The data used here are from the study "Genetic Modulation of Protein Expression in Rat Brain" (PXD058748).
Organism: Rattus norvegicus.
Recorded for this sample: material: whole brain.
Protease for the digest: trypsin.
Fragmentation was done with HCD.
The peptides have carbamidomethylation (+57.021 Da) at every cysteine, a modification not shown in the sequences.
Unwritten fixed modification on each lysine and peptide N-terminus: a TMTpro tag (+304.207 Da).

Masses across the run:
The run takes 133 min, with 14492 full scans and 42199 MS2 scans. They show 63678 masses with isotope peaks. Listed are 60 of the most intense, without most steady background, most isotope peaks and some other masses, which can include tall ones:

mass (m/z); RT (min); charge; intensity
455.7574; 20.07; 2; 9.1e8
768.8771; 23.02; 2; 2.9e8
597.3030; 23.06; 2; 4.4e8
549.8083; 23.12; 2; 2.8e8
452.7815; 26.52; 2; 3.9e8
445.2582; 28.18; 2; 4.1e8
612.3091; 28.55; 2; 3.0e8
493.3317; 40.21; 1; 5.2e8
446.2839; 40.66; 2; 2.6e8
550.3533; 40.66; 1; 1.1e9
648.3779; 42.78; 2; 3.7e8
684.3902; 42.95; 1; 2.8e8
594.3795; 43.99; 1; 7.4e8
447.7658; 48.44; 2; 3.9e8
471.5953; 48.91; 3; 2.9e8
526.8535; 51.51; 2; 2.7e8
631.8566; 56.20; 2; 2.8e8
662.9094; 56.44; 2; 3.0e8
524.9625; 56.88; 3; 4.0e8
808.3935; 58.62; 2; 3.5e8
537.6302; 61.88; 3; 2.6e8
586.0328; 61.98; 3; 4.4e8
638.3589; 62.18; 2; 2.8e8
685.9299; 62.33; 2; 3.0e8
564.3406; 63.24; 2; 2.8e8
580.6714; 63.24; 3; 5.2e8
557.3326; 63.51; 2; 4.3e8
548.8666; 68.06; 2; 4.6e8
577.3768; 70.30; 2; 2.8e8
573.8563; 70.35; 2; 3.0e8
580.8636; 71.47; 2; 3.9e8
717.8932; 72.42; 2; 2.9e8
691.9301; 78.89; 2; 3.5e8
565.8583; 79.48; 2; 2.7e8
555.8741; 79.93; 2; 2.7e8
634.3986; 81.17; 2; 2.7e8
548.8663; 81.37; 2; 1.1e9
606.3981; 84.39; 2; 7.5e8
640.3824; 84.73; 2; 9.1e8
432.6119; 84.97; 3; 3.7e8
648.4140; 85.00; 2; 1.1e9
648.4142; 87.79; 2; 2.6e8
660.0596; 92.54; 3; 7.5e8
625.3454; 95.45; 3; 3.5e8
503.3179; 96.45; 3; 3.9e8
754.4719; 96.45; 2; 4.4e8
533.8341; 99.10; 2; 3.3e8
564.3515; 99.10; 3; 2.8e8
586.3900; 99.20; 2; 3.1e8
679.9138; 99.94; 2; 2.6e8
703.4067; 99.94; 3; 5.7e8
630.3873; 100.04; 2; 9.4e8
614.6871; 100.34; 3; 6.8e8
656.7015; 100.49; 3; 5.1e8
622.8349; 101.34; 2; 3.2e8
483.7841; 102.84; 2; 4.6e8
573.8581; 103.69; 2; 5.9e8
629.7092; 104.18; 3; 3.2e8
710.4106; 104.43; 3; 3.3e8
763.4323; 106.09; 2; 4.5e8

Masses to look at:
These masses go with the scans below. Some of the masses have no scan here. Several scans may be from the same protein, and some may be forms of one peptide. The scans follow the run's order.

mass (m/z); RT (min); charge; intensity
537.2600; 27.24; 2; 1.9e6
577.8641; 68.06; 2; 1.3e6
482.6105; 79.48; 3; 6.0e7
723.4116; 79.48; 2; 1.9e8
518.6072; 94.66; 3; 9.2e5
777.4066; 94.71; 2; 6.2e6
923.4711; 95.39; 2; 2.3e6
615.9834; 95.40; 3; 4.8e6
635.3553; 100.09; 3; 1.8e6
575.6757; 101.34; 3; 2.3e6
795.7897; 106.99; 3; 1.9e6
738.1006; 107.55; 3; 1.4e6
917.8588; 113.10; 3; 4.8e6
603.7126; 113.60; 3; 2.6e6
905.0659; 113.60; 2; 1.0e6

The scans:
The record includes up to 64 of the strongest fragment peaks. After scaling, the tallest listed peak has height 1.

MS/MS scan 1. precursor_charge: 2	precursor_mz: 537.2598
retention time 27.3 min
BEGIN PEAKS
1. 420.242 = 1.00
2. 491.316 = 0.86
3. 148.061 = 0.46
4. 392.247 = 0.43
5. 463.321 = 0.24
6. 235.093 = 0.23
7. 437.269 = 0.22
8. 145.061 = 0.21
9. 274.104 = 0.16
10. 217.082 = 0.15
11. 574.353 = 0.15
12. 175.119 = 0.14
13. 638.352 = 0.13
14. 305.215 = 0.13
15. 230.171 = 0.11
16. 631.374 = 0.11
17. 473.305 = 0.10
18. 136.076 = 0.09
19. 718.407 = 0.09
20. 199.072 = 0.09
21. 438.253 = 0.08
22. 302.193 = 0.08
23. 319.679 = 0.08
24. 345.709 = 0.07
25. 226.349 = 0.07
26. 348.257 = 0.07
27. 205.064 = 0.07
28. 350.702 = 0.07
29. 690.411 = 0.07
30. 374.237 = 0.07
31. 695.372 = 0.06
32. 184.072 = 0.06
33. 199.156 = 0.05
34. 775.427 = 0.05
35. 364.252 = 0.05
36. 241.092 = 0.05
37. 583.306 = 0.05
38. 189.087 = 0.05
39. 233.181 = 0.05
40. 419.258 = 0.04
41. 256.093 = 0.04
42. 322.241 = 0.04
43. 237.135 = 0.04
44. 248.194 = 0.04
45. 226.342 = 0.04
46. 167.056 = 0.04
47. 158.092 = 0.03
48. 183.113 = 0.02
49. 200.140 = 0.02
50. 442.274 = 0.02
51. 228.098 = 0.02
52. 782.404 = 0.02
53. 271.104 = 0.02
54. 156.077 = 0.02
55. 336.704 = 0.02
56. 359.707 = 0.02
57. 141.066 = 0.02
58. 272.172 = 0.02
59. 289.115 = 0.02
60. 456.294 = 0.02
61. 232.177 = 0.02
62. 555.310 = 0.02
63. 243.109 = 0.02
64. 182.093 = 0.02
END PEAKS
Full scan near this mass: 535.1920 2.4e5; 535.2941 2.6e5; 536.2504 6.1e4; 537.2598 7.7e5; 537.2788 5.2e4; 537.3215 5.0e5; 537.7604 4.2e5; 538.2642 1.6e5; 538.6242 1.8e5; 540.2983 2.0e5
Candidate: SVM[+15.9949]GSGSE (very likely, 90%)
Interpreted peaks: internal GS = 145.061 | y1 = 148.061 | internal M[+15.9949]G = 205.064 | y2-H2O = 217.082 | y2 = 235.093 | y3-H2O = 274.104 | internal GSGS = 289.115 | intact tag = 305.215 | a1 = 364.252 | b1 = 392.247 | a2 = 463.321 | b2-H2O = 473.305 | b2 = 491.316 | b3-CH4SO = 574.353 | b4-CH4SO = 631.374 | b3 = 638.352 | b4 = 695.372 | b5-CH4SO = 718.407 | b6-CH4SO = 775.427 | b5 = 782.404

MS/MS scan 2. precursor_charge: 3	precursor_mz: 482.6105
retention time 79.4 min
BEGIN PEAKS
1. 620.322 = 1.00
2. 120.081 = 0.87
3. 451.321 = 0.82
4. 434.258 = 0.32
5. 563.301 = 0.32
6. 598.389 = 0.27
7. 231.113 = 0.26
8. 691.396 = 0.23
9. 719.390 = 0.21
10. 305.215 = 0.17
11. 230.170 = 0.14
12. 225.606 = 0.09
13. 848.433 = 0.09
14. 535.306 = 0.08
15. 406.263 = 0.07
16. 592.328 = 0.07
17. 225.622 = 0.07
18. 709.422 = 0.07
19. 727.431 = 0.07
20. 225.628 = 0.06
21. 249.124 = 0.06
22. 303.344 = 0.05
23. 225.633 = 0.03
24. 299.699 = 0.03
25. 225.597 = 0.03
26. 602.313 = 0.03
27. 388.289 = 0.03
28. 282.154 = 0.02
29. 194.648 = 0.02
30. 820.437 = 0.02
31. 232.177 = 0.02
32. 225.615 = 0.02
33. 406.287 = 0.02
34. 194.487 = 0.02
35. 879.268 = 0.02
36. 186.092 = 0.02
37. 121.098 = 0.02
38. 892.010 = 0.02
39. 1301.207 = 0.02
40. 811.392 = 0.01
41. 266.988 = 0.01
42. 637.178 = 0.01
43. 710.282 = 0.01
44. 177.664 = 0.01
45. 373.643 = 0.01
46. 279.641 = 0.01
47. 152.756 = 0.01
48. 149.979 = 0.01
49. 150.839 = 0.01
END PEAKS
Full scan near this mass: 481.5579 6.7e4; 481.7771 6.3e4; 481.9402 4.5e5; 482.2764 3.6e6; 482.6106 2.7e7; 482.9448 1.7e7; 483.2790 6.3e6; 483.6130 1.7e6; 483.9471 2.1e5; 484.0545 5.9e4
Candidate: EEGVEFK (near certain, 98%)
Interpreted peaks: imm(F) = 120.081 | y2 2+ = 299.699 | intact tag = 305.215 | a1 = 406.263 | b1 = 434.258 | y1 = 451.321 | a2 = 535.306 | b2 = 563.301 | a3 = 592.328 | y2 = 598.389 | b3-H2O = 602.313 | b3 = 620.322 | a4 = 691.396 | y3-H2O = 709.422 | b4 = 719.390 | y3 = 727.431 | a5 = 820.437 | b5 = 848.433

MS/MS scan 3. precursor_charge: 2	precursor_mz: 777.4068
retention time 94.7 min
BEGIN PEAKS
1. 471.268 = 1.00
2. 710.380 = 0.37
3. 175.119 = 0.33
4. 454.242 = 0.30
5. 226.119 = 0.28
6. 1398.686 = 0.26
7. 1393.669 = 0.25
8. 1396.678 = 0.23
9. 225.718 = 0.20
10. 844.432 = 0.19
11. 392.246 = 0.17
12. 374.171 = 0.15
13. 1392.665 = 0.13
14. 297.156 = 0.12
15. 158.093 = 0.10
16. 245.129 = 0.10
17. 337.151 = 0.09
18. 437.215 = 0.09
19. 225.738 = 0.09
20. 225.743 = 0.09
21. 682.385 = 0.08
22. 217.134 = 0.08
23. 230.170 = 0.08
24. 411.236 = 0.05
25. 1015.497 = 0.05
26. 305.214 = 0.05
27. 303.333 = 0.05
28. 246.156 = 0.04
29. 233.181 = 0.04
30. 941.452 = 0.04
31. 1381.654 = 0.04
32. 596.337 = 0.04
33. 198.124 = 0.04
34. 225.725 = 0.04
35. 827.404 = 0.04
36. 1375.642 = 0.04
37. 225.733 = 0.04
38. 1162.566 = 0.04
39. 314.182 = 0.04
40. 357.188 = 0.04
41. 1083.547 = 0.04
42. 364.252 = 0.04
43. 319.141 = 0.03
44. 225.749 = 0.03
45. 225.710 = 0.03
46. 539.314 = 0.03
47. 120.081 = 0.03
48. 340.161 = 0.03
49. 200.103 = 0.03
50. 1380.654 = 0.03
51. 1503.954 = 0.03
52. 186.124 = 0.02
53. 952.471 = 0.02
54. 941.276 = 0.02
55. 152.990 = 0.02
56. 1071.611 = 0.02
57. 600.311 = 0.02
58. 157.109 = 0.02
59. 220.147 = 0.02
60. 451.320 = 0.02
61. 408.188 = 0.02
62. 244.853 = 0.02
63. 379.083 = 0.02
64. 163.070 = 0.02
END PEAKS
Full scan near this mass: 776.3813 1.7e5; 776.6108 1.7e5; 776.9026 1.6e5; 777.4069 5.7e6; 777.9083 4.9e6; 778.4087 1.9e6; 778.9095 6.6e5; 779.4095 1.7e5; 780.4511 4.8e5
Candidate: SFGNPFEPQAR (near certain, 99%)
Interpreted peaks: imm(F) = 120.081 | y1-H2O = 157.109 | y1-NH3 = 158.093 | y1 = 175.119 | internal PQ-CO = 198.124 | internal QA = 200.103 | internal PF-CO = 217.134 | internal PQ = 226.119 | internal PF = 245.129 | y2 = 246.156 | internal PQA = 297.156 | intact tag = 305.214 | internal FGN = 319.141 | y3-NH3 = 357.188 | a1 = 364.252 | internal PFE = 374.171 | b1 = 392.246 | y4-NH3 = 454.242 | y4 = 471.268 | b2 = 539.314 | b3 = 596.337 | y5 = 600.311 | a4 = 682.385 | b4 = 710.380 | y7-NH3 = 827.404 | y7 = 844.432 | y8-NH3 = 941.452 | y9 = 1015.497 | b7 = 1083.547 | y10 = 1162.566

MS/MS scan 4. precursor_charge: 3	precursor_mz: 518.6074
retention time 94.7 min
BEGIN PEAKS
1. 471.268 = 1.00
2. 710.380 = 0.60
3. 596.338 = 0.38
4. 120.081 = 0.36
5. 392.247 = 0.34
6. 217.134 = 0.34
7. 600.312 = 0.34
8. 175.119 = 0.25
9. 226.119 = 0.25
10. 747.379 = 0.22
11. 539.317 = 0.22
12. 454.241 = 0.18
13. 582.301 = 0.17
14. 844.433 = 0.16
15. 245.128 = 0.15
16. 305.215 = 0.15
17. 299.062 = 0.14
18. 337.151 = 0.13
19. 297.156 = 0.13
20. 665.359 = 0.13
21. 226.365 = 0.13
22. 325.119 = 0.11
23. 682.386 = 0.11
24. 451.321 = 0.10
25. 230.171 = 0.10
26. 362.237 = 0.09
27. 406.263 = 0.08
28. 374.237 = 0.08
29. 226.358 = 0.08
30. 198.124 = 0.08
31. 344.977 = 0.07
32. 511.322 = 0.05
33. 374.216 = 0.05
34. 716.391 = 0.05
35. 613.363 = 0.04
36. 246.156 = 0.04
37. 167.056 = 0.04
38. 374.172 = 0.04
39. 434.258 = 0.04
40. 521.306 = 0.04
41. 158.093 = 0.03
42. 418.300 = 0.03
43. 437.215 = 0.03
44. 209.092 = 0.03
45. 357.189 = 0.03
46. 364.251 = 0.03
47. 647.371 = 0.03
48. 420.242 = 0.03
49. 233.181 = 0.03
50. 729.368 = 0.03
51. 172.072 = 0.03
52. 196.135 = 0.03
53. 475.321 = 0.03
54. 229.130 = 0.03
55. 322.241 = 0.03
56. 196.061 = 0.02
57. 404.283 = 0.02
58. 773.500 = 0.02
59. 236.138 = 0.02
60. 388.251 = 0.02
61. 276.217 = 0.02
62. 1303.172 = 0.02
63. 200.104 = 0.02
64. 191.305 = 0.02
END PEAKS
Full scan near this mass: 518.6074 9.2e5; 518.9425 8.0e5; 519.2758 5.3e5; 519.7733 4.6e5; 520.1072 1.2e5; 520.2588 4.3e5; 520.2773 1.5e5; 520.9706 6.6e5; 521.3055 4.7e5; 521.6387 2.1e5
Same neutral mass as scan 3, at another charge and at about the same time. Shared peaks include that scan's b2, b3, b4, y1, y2, y4, y5 and y7.
Candidate: SFGNPFEPQAR (near certain, 99%)
Interpreted peaks: imm(F) = 120.081 | y1-NH3 = 158.093 | internal GN = 172.072 | y1 = 175.119 | internal PQ-CO = 198.124 | internal QA = 200.104 | internal PF-CO = 217.134 | internal PQ = 226.119 | y2-NH3 = 229.130 | y4 2+ = 236.138 | internal PF = 245.128 | y2 = 246.156 | internal PQA = 297.156 | intact tag = 305.215 | y3-NH3 = 357.189 | a1 = 364.251 | internal PFE = 374.172 | y3 = 374.216 | b1 = 392.247 | y4-NH3 = 454.241 | y4 = 471.268 | a2 = 511.322 | b2-H2O = 521.306 | b2 = 539.317 | y5-H2O = 582.301 | b3 = 596.338 | y5 = 600.312 | a4 = 682.386 | b4 = 710.380 | y6-H2O = 729.368 | y6 = 747.379 | y7 = 844.433

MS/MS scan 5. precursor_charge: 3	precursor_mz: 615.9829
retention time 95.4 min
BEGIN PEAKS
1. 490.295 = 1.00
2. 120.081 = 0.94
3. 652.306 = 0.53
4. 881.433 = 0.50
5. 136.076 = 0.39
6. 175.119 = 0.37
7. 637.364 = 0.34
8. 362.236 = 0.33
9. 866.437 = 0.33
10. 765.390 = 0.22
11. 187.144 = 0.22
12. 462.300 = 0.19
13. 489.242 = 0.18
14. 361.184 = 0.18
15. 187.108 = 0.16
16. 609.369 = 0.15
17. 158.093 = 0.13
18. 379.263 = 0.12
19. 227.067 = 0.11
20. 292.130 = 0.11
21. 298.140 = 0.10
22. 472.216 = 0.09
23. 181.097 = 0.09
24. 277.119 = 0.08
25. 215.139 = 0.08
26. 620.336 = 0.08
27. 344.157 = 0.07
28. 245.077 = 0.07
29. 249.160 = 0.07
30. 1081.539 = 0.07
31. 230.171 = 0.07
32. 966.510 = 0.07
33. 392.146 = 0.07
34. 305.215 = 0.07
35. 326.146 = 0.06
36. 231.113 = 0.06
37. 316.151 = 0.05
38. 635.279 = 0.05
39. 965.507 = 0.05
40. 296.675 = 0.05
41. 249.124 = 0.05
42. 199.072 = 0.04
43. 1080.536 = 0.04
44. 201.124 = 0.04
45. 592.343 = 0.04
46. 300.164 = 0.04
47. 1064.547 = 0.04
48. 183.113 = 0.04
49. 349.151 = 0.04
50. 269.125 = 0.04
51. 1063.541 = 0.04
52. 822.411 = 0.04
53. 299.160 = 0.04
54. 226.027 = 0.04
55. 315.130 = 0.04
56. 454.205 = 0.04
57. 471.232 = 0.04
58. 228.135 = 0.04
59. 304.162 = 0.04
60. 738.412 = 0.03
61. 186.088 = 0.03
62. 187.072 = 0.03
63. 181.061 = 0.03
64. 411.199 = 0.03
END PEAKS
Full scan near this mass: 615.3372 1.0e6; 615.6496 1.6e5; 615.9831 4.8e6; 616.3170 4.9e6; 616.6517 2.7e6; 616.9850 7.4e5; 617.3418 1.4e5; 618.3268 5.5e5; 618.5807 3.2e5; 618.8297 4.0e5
Candidate: GQFEDVTLYQGER (near certain, 99%)
Interpreted peaks: imm(F) = 120.081 | imm(Y) = 136.076 | y1-NH3 = 158.093 | y1 = 175.119 | y3 2+ = 181.097 | internal VT-H2O = 183.113 | internal QG = 186.088 | internal GE = 187.072 | internal TL-CO = 187.144 | internal VT = 201.124 | internal TL = 215.139 | internal ED-H2O = 227.067 | internal ED = 245.077 | internal FE-CO = 249.124 | internal FE = 277.119 | internal YQ = 292.130 | internal DVT-H2O = 298.140 | y2 = 304.162 | intact tag = 305.215 | internal QGE = 315.130 | internal DVT = 316.151 | y3-NH3 = 344.157 | internal YQG = 349.151 | y3 = 361.184 | b1 = 362.236 | internal FED = 392.146 | a2 = 462.300 | y4-H2O = 471.232 | y4-NH3 = 472.216 | y4 = 489.242 | b2 = 490.295 | a3 = 609.369 | b3-NH3 = 620.336 | y5-NH3 = 635.279 | b3 = 637.364 | y5 = 652.306 | y6 = 765.390 | y7 = 866.437 | b5 = 881.433 | y8 = 965.507 | b7-H2O = 1063.541 | b7-H2O isotope = 1064.547 | y9 = 1080.536

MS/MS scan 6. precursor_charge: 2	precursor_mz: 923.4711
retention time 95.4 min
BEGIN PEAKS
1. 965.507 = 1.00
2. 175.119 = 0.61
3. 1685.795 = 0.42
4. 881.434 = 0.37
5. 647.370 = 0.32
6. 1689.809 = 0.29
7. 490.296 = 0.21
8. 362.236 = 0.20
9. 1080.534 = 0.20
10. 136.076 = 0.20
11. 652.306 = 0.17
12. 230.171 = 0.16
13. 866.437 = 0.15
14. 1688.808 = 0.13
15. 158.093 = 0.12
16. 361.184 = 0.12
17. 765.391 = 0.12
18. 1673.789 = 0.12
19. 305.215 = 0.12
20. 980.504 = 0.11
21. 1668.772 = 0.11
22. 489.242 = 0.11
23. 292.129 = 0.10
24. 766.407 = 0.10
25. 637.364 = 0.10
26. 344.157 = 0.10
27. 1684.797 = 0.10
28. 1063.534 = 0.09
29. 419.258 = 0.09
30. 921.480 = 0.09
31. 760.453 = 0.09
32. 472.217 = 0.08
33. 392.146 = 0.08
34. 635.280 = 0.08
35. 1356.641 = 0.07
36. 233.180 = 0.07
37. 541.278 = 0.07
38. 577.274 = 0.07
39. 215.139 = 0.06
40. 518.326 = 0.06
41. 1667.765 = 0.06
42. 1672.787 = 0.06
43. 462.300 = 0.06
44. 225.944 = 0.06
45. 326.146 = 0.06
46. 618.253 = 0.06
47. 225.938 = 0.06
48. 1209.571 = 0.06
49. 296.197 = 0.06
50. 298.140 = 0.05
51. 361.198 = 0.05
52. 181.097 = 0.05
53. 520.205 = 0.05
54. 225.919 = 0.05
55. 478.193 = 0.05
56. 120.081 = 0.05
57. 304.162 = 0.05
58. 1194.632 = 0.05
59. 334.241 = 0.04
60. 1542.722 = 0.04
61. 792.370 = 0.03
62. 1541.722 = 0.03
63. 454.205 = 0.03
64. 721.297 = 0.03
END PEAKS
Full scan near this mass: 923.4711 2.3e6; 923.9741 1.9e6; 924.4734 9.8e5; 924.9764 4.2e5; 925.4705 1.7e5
Same neutral mass as scan 5, in a different charge state and at about the same time. The peaks in common include that scan's y2, y3, y4, y5, y6, y7, y8 and y9.
Candidate: GQFEDVTLYQGER (near certain, 99%)
Interpreted peaks: imm(F) = 120.081 | imm(Y) = 136.076 | y1-NH3 = 158.093 | y1 = 175.119 | internal TL = 215.139 | internal YQ = 292.129 | y2 = 304.162 | intact tag = 305.215 | a1 = 334.241 | y3-NH3 = 344.157 | y3 = 361.184 | b1 = 362.236 | internal FED = 392.146 | a2 = 462.300 | y4-NH3 = 472.217 | internal YQGE = 478.193 | y4 = 489.242 | b2 = 490.296 | internal QFED = 520.205 | y5-NH3 = 635.280 | b3 = 637.364 | y5 = 652.306 | y6 = 765.391 | b4 = 766.407 | y7 = 866.437 | b5 = 881.434 | y8 = 965.507 | b6 = 980.504 | b7-H2O = 1063.534 | y9 = 1080.534 | b8 = 1194.632 | y10 = 1209.571 | y11 = 1356.641

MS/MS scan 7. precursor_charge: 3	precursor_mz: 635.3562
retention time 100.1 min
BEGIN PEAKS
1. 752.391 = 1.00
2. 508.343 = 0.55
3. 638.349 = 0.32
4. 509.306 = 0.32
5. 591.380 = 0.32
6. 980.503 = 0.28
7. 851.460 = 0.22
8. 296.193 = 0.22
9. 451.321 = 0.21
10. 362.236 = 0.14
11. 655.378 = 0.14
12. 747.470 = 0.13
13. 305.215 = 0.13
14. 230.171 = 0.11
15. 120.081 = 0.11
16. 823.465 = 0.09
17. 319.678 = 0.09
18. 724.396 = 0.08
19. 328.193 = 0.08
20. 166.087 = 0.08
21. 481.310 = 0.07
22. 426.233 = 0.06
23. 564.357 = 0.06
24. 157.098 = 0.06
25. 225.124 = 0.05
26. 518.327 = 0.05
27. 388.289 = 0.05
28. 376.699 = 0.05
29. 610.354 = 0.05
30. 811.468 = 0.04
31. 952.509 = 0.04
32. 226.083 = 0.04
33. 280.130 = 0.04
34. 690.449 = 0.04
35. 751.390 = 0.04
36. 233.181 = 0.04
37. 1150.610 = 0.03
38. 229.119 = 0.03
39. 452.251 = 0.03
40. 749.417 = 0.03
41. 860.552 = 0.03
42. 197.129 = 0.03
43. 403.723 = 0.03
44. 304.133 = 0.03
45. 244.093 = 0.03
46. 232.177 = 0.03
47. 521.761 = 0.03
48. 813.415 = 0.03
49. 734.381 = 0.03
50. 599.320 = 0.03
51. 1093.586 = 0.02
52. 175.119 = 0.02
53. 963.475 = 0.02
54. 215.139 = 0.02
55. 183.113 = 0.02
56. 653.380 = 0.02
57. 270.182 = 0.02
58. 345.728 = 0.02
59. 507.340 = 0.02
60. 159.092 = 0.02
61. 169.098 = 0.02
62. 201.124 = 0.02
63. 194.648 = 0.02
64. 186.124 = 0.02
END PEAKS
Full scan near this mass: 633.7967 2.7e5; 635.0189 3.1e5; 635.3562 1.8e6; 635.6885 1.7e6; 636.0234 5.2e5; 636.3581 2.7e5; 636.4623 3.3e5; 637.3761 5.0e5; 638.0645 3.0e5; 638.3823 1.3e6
Candidate: GFENVELGVM[+15.9949]GK (near certain, 99%)
Interpreted peaks: imm(F) = 120.081 | internal GV = 157.098 | internal VE-CO = 201.124 | internal EN-H2O = 226.083 | internal VE = 229.119 | internal EN = 244.093 | internal LGV = 270.182 | y3-CH4SO 2+ = 296.193 | internal GVM[+15.9949] = 304.133 | intact tag = 305.215 | y3-NH3 2+ = 319.678 | y3 2+ = 328.193 | b1 = 362.236 | y1 = 451.321 | a2 = 481.310 | y2 = 508.343 | b2 = 509.306 | y3-CH4SO = 591.380 | a3 = 610.354 | b3 = 638.349 | y3 = 655.378 | y4-CH4SO = 690.449 | a4 = 724.396 | b4-H2O = 734.381 | y5-CH4SO = 747.470 | b4 = 752.391 | y5 = 811.468 | a5 = 823.465 | b5 = 851.460 | y6-CH4SO = 860.552 | a6 = 952.509 | b6-NH3 = 963.475 | b6 = 980.503 | b7 = 1093.586 | b8 = 1150.610

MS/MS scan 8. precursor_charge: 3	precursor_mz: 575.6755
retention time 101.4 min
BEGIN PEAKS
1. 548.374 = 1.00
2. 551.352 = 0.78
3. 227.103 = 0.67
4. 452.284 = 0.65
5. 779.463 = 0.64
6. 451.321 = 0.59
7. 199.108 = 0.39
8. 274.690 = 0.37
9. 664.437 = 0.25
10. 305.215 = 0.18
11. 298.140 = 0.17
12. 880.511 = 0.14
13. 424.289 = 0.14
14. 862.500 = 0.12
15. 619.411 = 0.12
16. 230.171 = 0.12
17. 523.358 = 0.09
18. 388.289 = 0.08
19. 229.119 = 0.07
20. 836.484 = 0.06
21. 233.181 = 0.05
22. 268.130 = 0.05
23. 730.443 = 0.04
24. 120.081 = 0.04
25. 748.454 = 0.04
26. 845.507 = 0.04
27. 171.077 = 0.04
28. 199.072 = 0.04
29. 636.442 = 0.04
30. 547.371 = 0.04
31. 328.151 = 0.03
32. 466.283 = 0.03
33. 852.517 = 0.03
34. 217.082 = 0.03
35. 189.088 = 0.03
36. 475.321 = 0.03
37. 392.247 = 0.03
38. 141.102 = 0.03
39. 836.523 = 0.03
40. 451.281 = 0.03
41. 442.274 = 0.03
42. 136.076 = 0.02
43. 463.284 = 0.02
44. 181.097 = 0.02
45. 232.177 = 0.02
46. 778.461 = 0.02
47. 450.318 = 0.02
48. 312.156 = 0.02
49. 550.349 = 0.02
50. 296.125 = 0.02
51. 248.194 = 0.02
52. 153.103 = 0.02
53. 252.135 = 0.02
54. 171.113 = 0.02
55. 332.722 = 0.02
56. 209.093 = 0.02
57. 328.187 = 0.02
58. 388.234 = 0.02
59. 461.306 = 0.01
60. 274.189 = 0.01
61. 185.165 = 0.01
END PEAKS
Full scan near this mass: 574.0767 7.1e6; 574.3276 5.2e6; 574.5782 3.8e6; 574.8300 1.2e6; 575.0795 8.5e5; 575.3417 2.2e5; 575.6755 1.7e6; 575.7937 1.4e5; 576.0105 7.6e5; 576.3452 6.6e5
Candidate: FVIDTPEAPK (near certain, 99%)
Interpreted peaks: imm(F) = 120.081 | internal TP-CO = 171.113 | internal TP-H2O = 181.097 | internal DT-CO = 189.088 | internal DT-H2O = 199.072 | internal TP = 199.108 | internal PE-H2O = 209.093 | internal DT = 217.082 | internal PE = 227.103 | internal ID = 229.119 | y2 2+ = 274.690 | internal PEA = 298.140 | intact tag = 305.215 | internal TPE = 328.151 | internal VID = 328.187 | a1 = 424.289 | y1 = 451.321 | b1 = 452.284 | a2 = 523.358 | y2 = 548.374 | b2 = 551.352 | y3 = 619.411 | a3 = 636.442 | b3 = 664.437 | y4-H2O = 730.443 | y4 = 748.454 | b4 = 779.463 | y5 = 845.507 | a5 = 852.517 | b5-H2O = 862.500 | b5 = 880.511

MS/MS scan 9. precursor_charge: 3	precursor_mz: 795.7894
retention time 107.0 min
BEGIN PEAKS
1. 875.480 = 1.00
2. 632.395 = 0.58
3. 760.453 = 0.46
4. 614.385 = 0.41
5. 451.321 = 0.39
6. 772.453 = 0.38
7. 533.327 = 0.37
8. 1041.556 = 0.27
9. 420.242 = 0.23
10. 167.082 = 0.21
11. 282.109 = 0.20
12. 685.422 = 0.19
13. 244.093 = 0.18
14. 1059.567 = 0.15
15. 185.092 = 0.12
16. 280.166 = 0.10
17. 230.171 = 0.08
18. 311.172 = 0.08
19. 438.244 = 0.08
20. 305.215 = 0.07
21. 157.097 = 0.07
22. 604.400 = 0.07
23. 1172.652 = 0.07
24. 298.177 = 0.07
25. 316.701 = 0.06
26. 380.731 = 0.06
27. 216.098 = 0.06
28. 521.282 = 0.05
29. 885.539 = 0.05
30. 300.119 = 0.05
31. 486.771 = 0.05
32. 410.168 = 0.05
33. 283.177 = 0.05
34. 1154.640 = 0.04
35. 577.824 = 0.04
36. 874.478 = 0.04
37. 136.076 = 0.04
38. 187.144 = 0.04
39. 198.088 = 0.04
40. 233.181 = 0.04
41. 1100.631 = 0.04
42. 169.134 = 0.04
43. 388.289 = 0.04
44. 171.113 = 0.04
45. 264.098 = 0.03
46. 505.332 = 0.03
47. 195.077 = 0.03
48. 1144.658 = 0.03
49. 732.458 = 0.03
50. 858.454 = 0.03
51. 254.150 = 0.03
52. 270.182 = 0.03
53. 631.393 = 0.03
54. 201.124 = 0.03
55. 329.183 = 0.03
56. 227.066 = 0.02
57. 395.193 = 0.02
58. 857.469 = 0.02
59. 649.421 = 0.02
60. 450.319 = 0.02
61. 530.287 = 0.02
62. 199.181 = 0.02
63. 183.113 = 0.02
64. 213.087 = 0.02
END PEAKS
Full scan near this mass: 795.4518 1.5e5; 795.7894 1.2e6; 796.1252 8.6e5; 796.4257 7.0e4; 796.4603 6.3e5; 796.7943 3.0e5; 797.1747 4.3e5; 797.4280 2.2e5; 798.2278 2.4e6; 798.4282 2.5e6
Candidate: DLVQDPSLLGGTISAYK (near certain, 99%)
Interpreted peaks: imm(Y) = 136.076 | internal PS-CO = 157.097 | internal PS-H2O = 167.082 | internal LG = 171.113 | internal SL-H2O = 183.113 | internal PS = 185.092 | internal GGT-H2O = 198.088 | internal SL = 201.124 | internal DP = 213.087 | internal GGT = 216.098 | internal QD = 244.093 | internal PSL-H2O = 280.166 | internal DPS-H2O = 282.109 | internal PSL = 298.177 | internal DPS = 300.119 | intact tag = 305.215 | internal LGGT = 329.183 | b1 = 420.242 | y1 = 451.321 | a2 = 505.332 | b2 = 533.327 | a3 = 604.400 | y2 = 614.385 | b3 = 632.395 | y3 = 685.422 | a4 = 732.458 | b4 = 760.453 | y4 = 772.453 | b5-H2O = 857.469 | b5-NH3 = 858.454 | b5 = 875.480 | y5 = 885.539 | b7-H2O = 1041.556 | b7 = 1059.567 | y8 = 1100.631 | a8 = 1144.658 | b8-H2O = 1154.640 | b8 = 1172.652

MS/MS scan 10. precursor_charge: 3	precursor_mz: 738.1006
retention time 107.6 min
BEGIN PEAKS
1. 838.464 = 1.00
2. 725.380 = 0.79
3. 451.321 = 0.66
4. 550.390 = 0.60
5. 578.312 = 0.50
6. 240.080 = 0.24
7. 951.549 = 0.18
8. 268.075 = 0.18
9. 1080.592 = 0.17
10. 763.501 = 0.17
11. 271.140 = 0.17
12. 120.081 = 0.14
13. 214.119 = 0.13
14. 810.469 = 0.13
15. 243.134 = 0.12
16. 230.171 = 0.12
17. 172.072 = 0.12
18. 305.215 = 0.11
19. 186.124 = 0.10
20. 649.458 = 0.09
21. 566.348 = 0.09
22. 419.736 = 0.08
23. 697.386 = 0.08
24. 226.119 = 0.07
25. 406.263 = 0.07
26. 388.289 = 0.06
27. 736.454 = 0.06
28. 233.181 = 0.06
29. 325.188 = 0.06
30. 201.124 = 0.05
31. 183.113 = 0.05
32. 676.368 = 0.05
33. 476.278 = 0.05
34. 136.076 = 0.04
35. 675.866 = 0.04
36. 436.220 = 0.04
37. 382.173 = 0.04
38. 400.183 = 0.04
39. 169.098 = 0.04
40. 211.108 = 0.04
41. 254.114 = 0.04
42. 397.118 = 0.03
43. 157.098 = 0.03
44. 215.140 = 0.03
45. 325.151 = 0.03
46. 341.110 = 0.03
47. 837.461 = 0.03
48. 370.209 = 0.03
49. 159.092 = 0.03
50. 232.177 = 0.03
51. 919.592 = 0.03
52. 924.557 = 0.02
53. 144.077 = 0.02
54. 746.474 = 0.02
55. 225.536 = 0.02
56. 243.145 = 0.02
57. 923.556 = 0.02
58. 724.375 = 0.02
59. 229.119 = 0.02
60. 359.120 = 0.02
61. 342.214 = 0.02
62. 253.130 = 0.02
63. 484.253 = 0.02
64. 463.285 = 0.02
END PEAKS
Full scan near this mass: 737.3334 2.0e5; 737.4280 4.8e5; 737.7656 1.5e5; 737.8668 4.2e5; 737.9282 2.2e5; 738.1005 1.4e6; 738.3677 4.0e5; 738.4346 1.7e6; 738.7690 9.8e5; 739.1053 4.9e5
Candidate: TGDFLIEVNGVNVVK (near certain, 99%)
Interpreted peaks: imm(F) = 120.081 | internal NG-CO = 144.077 | internal GV = 157.098 | internal NG = 172.072 | internal VN-CO = 186.124 | internal EV-CO = 201.124 | internal EV-H2O = 211.108 | internal VN = 214.119 | internal IE-CO = 215.140 | internal EV = 229.119 | internal IE = 243.134 | internal VNG = 271.140 | intact tag = 305.215 | internal VNGV = 370.209 | internal EVNG = 400.183 | b1 = 406.263 | y1 = 451.321 | b2 = 463.285 | y2 = 550.390 | b3 = 578.312 | y3 = 649.458 | a4 = 697.386 | b4 = 725.380 | y4-NH3 = 746.474 | y4 = 763.501 | a5 = 810.469 | b5 = 838.464 | y6 = 919.592 | a6 = 923.556 | a6 isotope = 924.557 | b6 = 951.549 | b7 = 1080.592

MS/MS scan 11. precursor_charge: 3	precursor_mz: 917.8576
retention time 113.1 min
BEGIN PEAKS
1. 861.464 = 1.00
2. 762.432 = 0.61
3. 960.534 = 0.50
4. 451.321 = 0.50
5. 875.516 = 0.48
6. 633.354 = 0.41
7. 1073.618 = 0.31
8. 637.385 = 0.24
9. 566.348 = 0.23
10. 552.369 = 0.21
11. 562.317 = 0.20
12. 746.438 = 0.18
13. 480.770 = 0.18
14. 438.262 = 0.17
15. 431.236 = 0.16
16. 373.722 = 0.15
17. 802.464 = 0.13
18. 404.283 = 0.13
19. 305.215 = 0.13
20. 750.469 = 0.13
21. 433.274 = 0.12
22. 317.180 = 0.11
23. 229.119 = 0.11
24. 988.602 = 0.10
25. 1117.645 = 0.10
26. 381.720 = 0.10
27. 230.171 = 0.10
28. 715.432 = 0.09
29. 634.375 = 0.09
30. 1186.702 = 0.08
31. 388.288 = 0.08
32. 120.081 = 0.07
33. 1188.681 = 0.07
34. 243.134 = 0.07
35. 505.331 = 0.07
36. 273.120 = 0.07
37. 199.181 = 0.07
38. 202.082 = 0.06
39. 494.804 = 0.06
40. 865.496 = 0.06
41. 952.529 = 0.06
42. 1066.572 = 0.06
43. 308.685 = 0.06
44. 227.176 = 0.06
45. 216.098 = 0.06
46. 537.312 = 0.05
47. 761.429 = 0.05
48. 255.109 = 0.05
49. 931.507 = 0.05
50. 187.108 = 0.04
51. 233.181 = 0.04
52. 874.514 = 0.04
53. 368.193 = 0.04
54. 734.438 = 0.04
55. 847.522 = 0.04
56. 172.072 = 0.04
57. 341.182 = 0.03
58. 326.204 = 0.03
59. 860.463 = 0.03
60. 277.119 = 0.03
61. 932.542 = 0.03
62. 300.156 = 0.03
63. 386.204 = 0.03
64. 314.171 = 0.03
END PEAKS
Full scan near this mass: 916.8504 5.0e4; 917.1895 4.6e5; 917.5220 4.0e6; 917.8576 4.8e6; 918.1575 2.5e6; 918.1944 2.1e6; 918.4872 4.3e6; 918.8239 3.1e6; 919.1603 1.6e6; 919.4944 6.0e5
Candidate: QEAIDVLLLGNTLNSDLADK isolated at M+1 (very likely, 90%)
Interpreted peaks: internal GN = 172.072 | internal LL-CO = 199.181 | internal NS = 202.082 | internal NT = 216.098 | internal LL = 227.176 | internal ID = 229.119 | internal GNT-H2O = 255.109 | internal GNT = 273.120 | internal AID = 300.156 | intact tag = 305.215 | internal EAI = 314.171 | internal LGNT = 386.204 | b1 = 433.274 | y1 = 451.321 | b2 = 562.317 | y2 = 566.348 | b3 = 633.354 | y3 = 637.385 | b4 = 746.438 | y4 = 750.469 | b5 = 861.464 | y5 = 865.496 | a6 = 932.542 | y6 = 952.529 | b6 = 960.534 | y7 = 1066.572 | b7 = 1073.618 | b8 = 1186.702
Likely interfering peptide: VTEQLIEAISNGDFESYTK (3+, m/z 918.16): b2 = 505.331 | y2 = 552.369 | b3 = 634.375 | y3 = 715.432 | b4 = 762.432 | y4 = 802.464 | b5 = 875.516 | y5 = 931.507 | b6 = 988.602 | b7 = 1117.645 | b8 = 1188.681

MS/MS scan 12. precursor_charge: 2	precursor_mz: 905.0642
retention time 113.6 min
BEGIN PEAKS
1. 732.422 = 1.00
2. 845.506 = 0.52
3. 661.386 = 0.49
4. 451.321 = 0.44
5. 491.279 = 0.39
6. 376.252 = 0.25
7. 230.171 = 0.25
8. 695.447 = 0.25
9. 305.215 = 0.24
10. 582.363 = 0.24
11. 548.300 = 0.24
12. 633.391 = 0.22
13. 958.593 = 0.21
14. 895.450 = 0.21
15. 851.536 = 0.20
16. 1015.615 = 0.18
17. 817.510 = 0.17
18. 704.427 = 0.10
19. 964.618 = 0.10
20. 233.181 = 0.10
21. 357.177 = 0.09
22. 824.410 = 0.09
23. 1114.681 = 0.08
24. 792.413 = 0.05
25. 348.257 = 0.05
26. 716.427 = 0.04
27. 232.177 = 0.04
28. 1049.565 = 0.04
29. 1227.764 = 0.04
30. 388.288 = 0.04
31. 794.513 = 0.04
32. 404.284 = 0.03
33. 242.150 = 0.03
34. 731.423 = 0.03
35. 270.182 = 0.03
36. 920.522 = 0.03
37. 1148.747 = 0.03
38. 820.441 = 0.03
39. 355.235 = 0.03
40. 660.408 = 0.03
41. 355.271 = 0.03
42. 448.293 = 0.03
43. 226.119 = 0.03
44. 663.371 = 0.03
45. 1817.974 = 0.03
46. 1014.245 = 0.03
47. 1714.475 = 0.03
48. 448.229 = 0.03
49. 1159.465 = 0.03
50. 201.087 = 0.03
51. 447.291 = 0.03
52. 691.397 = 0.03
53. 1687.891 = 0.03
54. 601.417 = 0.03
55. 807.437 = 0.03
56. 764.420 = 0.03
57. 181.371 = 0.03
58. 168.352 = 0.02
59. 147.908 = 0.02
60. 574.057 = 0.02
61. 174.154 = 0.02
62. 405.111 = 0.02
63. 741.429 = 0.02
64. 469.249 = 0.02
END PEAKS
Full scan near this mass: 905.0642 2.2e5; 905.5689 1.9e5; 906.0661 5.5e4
Candidate: ADGLAIIGVLMK (near certain, 99%)
Interpreted peaks: internal GLA = 242.150 | internal IGV = 270.182 | intact tag = 305.215 | a1 = 348.257 | internal GLAI = 355.235 | internal DGLA = 357.177 | b1 = 376.252 | y1 = 451.321 | b2 = 491.279 | b3 = 548.300 | y2 = 582.363 | a4 = 633.391 | b4 = 661.386 | y3 = 695.447 | a5 = 704.427 | b5 = 732.422 | y4 = 794.513 | a6 = 817.510 | b6 = 845.506 | y5 = 851.536 | b7 = 958.593 | y6 = 964.618 | b8 = 1015.615 | b9 = 1114.681 | y8 = 1148.747 | b10 = 1227.764

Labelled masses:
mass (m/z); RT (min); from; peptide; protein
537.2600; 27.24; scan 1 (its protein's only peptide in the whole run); SVM[+15.9949]GSGSE; Cmc4 (rests on one peptide)
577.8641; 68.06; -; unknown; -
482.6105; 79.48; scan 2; EEGVEFK; Dld
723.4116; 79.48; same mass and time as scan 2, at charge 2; EEGVEFK; Dld
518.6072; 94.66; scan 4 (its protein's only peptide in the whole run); SFGNPFEPQAR; Camkk1 (rests on one peptide)
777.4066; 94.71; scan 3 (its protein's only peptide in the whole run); SFGNPFEPQAR; Camkk1 (rests on one peptide)
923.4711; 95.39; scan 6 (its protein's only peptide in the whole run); GQFEDVTLYQGER; Cp (rests on one peptide)
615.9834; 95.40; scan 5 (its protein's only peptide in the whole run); GQFEDVTLYQGER; Cp (rests on one peptide)
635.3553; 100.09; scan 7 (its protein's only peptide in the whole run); GFENVELGVM[+15.9949]GK; Fam177a1 (rests on one peptide)
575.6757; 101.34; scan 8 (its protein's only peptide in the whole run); FVIDTPEAPK; Ltn1 (rests on one peptide)
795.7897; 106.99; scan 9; DLVQDPSLLGGTISAYK; Gphn
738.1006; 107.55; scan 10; TGDFLIEVNGVNVVK; Shank3
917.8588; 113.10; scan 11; QEAIDVLLLGNTLNSDLADK isolated at M+1; -
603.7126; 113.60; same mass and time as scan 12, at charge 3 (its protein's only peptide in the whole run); ADGLAIIGVLMK; Ca1 (rests on one peptide)
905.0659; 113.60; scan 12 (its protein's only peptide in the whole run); ADGLAIIGVLMK; Ca1 (rests on one peptide)